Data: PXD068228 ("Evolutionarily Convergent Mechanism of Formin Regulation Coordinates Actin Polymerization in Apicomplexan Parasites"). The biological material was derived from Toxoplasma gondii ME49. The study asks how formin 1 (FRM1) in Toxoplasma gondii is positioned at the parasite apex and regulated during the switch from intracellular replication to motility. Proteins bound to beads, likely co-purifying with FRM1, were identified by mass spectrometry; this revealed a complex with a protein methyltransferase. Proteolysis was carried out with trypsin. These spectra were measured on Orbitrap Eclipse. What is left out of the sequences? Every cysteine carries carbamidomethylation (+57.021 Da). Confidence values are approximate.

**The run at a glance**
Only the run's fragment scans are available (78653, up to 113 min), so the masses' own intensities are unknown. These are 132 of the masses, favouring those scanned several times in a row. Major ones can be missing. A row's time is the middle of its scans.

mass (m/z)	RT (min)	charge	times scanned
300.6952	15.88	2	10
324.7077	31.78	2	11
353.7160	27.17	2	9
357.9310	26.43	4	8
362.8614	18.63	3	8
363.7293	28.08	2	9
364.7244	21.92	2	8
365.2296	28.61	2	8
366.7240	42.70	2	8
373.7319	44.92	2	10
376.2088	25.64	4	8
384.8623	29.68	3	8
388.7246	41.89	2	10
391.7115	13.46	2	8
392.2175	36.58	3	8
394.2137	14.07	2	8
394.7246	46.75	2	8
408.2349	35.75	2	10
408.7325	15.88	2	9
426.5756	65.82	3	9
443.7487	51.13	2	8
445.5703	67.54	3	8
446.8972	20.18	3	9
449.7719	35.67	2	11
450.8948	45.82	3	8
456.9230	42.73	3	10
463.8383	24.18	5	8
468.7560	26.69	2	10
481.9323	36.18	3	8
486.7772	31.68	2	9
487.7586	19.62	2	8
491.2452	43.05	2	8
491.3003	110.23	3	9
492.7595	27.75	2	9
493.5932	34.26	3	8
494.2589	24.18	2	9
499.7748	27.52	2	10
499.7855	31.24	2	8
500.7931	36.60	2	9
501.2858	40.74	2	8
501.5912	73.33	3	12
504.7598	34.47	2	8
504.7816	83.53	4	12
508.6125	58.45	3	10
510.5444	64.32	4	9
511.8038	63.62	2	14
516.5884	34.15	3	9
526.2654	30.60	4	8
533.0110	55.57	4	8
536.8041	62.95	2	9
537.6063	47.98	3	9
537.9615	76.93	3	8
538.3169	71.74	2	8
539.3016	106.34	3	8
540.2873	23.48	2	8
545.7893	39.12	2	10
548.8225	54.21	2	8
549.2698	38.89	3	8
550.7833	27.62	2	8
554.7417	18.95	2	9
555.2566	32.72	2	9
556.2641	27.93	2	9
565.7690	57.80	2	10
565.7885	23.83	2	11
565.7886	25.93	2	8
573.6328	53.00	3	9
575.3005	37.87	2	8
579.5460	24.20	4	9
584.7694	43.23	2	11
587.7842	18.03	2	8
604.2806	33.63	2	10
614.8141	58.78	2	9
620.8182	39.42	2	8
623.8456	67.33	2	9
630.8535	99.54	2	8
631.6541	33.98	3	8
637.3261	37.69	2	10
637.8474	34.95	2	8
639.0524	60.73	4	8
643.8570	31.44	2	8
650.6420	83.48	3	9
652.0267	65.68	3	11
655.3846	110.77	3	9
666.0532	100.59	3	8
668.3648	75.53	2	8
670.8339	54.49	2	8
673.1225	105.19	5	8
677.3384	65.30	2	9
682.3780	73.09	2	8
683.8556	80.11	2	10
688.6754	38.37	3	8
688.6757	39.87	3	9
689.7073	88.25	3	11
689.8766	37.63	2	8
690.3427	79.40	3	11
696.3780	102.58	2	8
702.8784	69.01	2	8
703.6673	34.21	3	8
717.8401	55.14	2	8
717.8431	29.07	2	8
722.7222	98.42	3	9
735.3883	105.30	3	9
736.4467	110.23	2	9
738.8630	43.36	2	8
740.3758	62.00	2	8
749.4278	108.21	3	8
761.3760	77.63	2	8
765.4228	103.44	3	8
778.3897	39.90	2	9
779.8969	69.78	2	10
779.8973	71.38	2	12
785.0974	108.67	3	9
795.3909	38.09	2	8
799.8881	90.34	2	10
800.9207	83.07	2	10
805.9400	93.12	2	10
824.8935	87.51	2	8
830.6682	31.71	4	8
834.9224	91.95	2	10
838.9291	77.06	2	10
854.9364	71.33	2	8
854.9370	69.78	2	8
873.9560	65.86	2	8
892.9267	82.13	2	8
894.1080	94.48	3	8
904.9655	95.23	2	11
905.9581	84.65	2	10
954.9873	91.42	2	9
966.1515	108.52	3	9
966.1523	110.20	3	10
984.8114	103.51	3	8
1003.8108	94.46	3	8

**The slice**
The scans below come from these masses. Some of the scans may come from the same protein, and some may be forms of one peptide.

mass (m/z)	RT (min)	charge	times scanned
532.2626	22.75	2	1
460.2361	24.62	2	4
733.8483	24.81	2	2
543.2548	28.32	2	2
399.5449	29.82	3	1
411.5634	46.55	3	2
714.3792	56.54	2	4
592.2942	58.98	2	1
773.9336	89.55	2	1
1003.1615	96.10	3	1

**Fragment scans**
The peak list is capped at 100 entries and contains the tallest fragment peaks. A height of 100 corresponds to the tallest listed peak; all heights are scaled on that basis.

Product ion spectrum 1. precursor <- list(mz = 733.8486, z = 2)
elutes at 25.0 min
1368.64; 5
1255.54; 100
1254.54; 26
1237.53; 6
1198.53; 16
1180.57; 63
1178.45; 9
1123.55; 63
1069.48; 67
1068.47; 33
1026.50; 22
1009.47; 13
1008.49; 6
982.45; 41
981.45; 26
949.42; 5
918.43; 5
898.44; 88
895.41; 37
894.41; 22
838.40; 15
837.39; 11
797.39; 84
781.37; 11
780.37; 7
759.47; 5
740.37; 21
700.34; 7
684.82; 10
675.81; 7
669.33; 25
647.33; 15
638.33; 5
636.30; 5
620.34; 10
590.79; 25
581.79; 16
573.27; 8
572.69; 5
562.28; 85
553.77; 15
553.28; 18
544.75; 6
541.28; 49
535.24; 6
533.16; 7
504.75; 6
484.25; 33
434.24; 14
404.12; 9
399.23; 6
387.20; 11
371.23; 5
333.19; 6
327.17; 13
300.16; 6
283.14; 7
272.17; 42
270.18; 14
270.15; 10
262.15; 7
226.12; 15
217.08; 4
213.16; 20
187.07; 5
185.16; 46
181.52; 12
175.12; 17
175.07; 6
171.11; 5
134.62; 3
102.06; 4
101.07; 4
Leading candidate: VLGESSGGCSVTASR, probability 0.99
Ion assignments: 185.16 a2, 1068.47 y11, 1254.54 y13, 981.45 y10, 669.33 b8-18, 894.41 y9, 213.16 b2, 175.12 y1, 270.18 b3, 434.24 y4, 837.39 y8, 620.34 y6, 262.15 y2, 675.81 y14-17^2+, 780.37 y7, 333.19 y3, 1237.53 y13-17, 399.23 b4, 300.16 LGE internal, 371.23 a4, 102.06 Imm-E

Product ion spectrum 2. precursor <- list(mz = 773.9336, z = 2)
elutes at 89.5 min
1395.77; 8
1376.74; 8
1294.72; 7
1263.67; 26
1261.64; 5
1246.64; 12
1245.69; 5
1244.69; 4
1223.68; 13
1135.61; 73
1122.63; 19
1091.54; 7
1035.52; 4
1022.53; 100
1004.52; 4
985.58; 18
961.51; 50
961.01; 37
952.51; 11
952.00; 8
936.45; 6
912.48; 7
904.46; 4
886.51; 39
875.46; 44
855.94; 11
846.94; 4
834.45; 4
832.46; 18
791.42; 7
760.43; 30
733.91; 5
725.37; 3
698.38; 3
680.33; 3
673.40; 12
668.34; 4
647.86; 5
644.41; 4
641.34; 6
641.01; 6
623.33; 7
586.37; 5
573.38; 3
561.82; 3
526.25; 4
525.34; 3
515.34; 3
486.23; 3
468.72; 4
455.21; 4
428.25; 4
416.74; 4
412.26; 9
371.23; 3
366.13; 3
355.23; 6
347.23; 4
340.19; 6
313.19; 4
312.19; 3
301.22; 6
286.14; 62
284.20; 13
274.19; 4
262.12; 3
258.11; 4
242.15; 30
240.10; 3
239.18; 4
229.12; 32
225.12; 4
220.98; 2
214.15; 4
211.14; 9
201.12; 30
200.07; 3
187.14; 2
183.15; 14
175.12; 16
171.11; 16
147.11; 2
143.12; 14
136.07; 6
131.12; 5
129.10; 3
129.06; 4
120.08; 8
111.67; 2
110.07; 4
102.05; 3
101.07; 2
Leading candidate: AVLQLFDSSAQLVR, probability 0.99
Ion assignments: 1022.53 y9, 1135.61 y10, 961.51 b9, 875.46 y8, 242.15 LQ internal, 760.43 y7, 1263.67 y11, 171.11 b2, 175.12 y1, 143.12 a2, 284.20 b3, 1246.64 y11-17, 673.40 y6, 412.26 b4, 1376.74 y12, 120.08 Imm-F, 623.33 y11-18^2+, 355.23 LQL internal, 586.37 y5, 274.19 y2, 313.19 AQL internal, 214.15 LQ-28 internal, 1004.52 y9-18, 525.34 b5, 515.34 y4, 101.07 Imm-Q
Probable second peptide in the scan: DLGLPLEDATATHVGNAASIVVR (3+), giving 229.12 b2, 286.14 b3, 644.41 y6, 886.51 y9, 985.58 y10, 1122.63 y11, 1223.68 y12, 1294.72 y13, 1395.77 y14

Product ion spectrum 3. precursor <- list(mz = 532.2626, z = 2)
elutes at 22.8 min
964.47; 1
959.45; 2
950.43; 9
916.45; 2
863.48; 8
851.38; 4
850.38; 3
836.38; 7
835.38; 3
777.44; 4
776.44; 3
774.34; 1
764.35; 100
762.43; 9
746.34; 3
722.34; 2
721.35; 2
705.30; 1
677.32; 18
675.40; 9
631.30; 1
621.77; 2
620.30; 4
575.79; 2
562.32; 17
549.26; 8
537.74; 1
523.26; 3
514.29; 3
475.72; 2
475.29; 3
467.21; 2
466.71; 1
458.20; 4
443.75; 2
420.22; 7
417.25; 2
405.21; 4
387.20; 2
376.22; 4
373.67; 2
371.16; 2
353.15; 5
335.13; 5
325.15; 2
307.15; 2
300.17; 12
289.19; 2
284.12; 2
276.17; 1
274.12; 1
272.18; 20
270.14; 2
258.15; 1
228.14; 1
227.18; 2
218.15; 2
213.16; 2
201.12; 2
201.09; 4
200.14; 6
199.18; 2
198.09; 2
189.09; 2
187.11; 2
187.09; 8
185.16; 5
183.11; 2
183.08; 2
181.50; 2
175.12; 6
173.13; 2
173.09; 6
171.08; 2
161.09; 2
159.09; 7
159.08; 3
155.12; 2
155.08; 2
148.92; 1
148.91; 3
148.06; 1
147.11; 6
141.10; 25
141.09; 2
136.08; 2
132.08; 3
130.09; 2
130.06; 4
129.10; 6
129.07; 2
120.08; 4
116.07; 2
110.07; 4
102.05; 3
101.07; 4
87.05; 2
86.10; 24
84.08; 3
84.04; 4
Leading candidate: LWSGAEASSR, probability 0.99
Ion assignments: 764.35 y8, 86.10 Imm-L/I, 272.18 a2, 677.32 y7, 300.17 b2, 950.43 y9, 549.26 y5, 159.09 Imm-W, 420.22 y4, 175.12 y1, 173.09 AE-28 internal, 101.07 GA-28 internal, 84.04 Imm-E-18, 620.30 y6, 201.09 AE internal, 102.05 Imm-E, 746.34 y8-18, 523.26 precursor-18^2+, 159.08 AS internal, 373.67 y8-18^2+, 183.08 AE-18 internal, 475.72 y9^2+, 387.20 b3, 129.07 GA internal, 467.21 y9-17^2+, 274.12 WS internal, 466.71 y9-18^2+

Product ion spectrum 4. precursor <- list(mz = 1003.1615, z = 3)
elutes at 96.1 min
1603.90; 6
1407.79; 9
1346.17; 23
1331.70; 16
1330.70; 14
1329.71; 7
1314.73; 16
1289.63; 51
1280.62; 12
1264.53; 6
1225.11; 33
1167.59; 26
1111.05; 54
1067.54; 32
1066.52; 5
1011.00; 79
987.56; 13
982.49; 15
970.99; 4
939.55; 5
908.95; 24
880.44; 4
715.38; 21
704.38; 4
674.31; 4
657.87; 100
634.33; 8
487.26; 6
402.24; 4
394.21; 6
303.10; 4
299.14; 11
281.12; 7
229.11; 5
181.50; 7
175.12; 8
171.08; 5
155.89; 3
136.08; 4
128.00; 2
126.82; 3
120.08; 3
Leading candidate: AGSTIEDLSLGFGSQDDPNSLLRPQSFR, probability 0.99
Ion assignments: 657.87 y11^2+, 1011.00 y18^2+, 1111.05 y20^2+, 1289.63 y23^2+, 1225.11 y22^2+, 1067.54 y19^2+, 1167.59 y21^2+, 908.95 y16^2+, 1346.17 y24^2+, 715.38 y12^2+, 1314.73 y11, 982.49 y17^2+, 1280.62 y23-18^2+, 299.14 b4-18, 634.33 y5, 175.12 y1, 880.44 y15^2+, 674.31 b7, 120.08 Imm-F

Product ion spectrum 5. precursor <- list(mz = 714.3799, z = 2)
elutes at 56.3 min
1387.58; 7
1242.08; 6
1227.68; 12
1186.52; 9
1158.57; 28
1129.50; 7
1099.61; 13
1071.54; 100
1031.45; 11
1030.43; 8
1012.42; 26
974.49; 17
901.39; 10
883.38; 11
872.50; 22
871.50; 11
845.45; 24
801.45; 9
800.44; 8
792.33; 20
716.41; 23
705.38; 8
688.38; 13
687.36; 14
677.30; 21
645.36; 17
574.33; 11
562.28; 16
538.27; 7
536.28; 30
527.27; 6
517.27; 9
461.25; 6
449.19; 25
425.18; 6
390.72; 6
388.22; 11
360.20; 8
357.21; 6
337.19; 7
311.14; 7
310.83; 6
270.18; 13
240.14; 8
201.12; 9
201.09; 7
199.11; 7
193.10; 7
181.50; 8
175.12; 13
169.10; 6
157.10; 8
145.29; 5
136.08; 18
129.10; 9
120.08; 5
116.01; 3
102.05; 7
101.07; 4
Leading candidate: VGLSPEEAALTGQR, probability 0.99
Ion assignments: 1071.54 y10, 536.28 y10^2+, 1158.57 y11, 845.45 y8, 716.41 y7, 974.49 y9, 645.36 y6, 270.18 b3, 175.12 y1, 574.33 y5, 201.12 LS internal, 129.10 a2, 705.38 precursor-18^2+, 157.10 b2, 360.20 y3, 201.09 EA internal, 102.05 Imm-E, 461.25 y4, 527.27 y10-18^2+, 357.21 b4, 101.07 Imm-Q
Probable second peptide in the scan: EEEERLDEVGYDDIGGCR (3+), giving 449.19 y4, 562.28 y5, 677.30 y6, 792.33 y7, 901.39 b7, 1012.42 y9, 1030.43 b8, 1129.50 b9, 1186.52 b10

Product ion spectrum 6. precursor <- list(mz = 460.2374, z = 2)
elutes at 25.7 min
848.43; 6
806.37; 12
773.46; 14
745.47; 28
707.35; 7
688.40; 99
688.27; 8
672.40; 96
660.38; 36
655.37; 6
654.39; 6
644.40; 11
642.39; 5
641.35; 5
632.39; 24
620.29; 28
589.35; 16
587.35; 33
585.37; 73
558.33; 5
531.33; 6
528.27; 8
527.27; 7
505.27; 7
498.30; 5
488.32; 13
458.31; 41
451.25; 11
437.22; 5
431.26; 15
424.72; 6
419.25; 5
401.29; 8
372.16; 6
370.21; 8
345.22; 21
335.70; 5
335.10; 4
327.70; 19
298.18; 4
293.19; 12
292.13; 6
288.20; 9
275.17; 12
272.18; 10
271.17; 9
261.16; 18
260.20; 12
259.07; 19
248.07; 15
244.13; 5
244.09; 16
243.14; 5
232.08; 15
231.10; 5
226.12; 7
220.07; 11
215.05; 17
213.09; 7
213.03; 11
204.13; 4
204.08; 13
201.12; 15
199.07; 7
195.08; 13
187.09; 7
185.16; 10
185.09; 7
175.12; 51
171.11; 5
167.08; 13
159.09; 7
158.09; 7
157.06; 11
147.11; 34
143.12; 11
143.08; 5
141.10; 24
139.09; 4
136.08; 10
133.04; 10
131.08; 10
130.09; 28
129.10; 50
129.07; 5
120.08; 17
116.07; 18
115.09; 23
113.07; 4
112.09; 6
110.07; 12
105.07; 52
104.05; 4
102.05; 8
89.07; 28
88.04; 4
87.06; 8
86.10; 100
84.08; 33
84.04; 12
Leading candidate: SCSPSLLR, probability 0.99
Ion assignments: 86.10 Imm-L/I, 672.40 y6, 585.37 y5, 175.12 y1, 327.70 y6-18^2+, 248.07 b2, 488.32 y4, 293.19 y5^2+, 220.07 a2, 133.04 Imm-C(cam), 288.20 y2, 271.17 y2-17, 401.29 y3, 158.09 y1-17, 655.37 y6-17, 654.39 y6-18, 112.09 Imm-R-17, 335.10 b3, 298.18 PSL internal

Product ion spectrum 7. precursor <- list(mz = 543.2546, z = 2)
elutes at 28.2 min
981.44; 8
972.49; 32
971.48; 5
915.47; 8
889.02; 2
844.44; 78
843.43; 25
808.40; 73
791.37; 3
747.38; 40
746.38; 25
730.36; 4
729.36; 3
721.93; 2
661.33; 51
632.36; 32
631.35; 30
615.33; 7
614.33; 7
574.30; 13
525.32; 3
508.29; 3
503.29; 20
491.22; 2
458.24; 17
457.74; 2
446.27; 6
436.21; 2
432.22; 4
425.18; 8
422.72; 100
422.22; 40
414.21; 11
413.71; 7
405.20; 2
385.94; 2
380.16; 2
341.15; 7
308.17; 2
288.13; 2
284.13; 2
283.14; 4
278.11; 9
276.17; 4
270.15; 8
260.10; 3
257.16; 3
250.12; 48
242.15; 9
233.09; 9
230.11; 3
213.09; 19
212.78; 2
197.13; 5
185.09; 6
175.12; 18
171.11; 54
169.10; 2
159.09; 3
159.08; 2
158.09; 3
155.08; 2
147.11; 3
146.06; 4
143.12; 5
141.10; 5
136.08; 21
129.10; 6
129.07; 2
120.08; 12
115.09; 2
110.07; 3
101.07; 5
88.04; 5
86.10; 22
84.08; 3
Leading candidate: NYFSAAQER, probability 0.99
Ion assignments: 808.40 y7, 661.33 y6, 250.12 a2, 136.08 Imm-Y, 175.12 y1, 574.30 y5, 120.08 Imm-F, 414.21 y3-18, 278.11 b2, 425.18 b3, 101.07 Imm-Q, 432.22 y3, 260.10 b2-18, 230.11 SAA internal, 158.09 y1-17, 791.37 y7-17
Probable second peptide in the scan: LGAPDQGGLTR (2+), giving 171.11 b2, 242.15 b3, 276.17 y2, 446.27 y4, 503.29 y5, 631.35 y6, 746.38 y7, 843.43 y8

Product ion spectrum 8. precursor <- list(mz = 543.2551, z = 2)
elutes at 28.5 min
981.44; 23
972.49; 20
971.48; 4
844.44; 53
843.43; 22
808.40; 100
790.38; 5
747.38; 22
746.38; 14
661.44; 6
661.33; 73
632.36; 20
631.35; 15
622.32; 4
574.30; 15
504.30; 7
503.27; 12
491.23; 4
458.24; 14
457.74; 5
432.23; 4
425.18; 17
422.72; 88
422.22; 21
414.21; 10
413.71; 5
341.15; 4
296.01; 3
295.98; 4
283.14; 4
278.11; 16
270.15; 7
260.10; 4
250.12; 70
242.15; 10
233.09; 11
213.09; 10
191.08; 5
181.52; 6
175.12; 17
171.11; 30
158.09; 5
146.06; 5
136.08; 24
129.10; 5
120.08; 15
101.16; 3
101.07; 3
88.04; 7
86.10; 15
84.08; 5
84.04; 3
Same precursor as scan 7 and at about the same time. The peaks in common include scan 7's b2, b3, y1, y5, y6 and y7.
Leading candidate: NYFSAAQER, probability 0.99
Ion assignments: 808.40 y7, 661.33 y6, 250.12 a2, 136.08 Imm-Y, 425.18 b3, 175.12 y1, 278.11 b2, 574.30 y5, 120.08 Imm-F, 414.21 y3-18, 158.09 y1-17, 790.38 y7-18, 260.10 b2-18, 84.04 Imm-E-18, 101.07 Imm-Q
Probable second peptide in the scan: LGAPDQGGLTR (2+), giving 171.11 b2, 242.15 b3, 631.35 y6, 746.38 y7, 843.43 y8

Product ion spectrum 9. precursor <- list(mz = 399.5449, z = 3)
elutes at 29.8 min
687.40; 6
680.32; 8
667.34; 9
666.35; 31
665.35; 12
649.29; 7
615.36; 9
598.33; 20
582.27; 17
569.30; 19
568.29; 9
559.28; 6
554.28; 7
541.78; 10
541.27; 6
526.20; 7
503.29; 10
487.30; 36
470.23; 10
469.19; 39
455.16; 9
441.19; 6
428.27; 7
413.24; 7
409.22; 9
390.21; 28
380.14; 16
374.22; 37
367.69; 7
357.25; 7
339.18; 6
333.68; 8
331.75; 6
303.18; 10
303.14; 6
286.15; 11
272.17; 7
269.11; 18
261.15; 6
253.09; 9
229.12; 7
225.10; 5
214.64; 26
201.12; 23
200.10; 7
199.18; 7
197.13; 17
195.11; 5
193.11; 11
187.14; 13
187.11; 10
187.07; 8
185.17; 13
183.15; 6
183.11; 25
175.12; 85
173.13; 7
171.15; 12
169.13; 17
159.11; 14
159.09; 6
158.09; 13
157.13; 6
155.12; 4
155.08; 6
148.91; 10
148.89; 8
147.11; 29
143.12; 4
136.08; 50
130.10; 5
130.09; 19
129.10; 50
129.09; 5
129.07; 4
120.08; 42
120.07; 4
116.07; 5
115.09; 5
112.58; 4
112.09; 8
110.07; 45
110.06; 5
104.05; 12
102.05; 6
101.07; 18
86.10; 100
Leading candidate: HMEALQIAQR, probability 0.99
Ion assignments: 86.10 Imm-L/I, 175.12 y1, 110.07 Imm-H, 469.19 b4, 374.22 y3, 487.30 y4, 598.33 y5-17, 269.11 b2, 101.07 Imm-Q, 582.27 b5, 380.14 b3-18, 158.09 y1-17, 104.05 Imm-M, 286.15 y2-17, 303.18 y2, 615.36 y5, 112.09 Imm-R-17, 554.28 a5, 102.05 Imm-E, 441.19 a4

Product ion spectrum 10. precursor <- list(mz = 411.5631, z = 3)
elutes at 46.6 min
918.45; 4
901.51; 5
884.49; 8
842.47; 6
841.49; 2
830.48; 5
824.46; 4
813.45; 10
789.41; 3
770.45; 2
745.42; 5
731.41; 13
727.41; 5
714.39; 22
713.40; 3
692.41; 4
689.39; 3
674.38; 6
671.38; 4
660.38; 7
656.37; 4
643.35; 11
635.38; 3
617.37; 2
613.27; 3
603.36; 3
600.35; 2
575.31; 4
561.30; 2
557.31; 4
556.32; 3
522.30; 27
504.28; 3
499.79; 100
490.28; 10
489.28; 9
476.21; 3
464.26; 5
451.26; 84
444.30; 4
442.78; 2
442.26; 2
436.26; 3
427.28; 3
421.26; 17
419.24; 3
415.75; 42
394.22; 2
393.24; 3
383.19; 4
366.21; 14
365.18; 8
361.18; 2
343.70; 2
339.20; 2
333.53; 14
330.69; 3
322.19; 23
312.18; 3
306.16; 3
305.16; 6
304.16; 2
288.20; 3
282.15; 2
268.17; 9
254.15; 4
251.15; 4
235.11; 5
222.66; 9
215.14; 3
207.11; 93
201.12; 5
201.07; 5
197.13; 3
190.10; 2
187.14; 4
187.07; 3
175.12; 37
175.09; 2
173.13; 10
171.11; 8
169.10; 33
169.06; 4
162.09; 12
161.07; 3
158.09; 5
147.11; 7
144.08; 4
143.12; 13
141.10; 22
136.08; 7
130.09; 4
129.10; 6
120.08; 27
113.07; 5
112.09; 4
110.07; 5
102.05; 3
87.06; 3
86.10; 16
Leading candidate: SFPAVASELRR, probability 0.99
Ion assignments: 499.79 y9^2+, 207.11 a2, 451.26 y8^2+, 415.75 y7^2+, 175.12 y1, 169.10 PA internal, 120.08 Imm-F, 141.10 PA-28 internal, 714.39 y6-17, 86.10 Imm-L/I, 366.21 y6^2+, 333.53 y9^3+, 143.12 AV-28 internal, 731.41 y6, 643.35 y5-17, 813.45 y7-17, 268.17 PAV internal, 222.66 y3^2+, 884.49 y8-17, 171.11 AV internal, 660.38 y5, 830.48 y7, 235.11 b2, 901.51 y8, 158.09 y1-17, 444.30 y3, 112.09 Imm-R-17, 102.05 Imm-E, 427.28 y3-17, 330.69 y5^2+, 556.32 y4-17, 713.40 y6-18, 339.20 PAVA internal, 304.16 a3, 442.26 y8-18^2+

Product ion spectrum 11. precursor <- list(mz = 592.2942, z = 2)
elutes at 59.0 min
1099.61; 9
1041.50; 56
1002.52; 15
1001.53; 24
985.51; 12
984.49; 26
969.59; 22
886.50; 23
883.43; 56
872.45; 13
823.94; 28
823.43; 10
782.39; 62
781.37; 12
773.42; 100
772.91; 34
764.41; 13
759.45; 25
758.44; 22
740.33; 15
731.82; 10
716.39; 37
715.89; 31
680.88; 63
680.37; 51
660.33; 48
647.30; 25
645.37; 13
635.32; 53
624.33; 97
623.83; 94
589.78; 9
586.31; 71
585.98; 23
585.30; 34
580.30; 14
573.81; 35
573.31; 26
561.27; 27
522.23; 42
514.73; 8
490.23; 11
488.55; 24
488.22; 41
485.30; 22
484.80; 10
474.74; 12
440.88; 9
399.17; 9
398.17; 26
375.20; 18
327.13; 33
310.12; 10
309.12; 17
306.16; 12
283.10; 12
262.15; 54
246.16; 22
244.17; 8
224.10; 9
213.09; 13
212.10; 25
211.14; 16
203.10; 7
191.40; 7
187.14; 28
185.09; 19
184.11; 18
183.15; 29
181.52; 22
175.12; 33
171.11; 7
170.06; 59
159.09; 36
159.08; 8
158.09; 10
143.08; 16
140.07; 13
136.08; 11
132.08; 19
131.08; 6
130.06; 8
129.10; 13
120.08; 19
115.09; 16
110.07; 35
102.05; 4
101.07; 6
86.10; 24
Leading candidate: AAGTTFLSEMR, probability 0.99
Ion assignments: 782.39 y6, 883.43 y7, 1041.50 y9, 635.32 y5, 522.23 y4, 175.12 y1, 984.49 y8, 86.10 Imm-L/I, 120.08 Imm-F, 115.09 a2, 143.08 b2, 306.16 y2, 158.09 y1-17, 102.05 Imm-E
Probable second peptide in the scan: WGARPTEVGSEGHDLLVADEAR (4+), giving 246.16 y2, 375.20 y3, 490.23 y4, 561.27 y5, 660.33 y6, 773.42 y7, 886.50 y8, 1001.53 y9

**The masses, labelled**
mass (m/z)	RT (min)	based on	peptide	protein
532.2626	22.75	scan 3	LWSGAEASSR	Uncharacterized protein (S8GHG2)
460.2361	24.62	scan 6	SCSPSLLR	Uncharacterized protein (S8GHG2)
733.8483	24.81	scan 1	VLGESSGGCSVTASR	Uncharacterized protein (S8GHG2)
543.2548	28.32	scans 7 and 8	NYFSAAQER	Uncharacterized protein (S8GHG2)
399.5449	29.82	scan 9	HMEALQIAQR	Uncharacterized protein (S8GHG2)
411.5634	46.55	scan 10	SFPAVASELRR	Uncharacterized protein (S8GHG2)
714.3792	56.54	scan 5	VGLSPEEAALTGQR	Uncharacterized protein (S8GHG2)
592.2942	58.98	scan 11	AAGTTFLSEMR	Uncharacterized protein (S8GHG2)
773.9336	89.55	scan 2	AVLQLFDSSAQLVR	Uncharacterized protein (S8GHG2)
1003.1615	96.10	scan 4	AGSTIEDLSLGFGSQDDPNSLLRPQSFR	Uncharacterized protein (S8GHG2)

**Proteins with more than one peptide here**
- Scans 1, 2, 3, 4, 5, 6, 7, 8, 9, 10 and 11: 10 peptides of Uncharacterized protein (TGME49_289000, S8GHG2). These scans cover residues 432-459, 618-627, 674-688, 770-794, 811-819, 909-919, 924-931, 1074-1087 and 1097-1106 of its 1146 residues.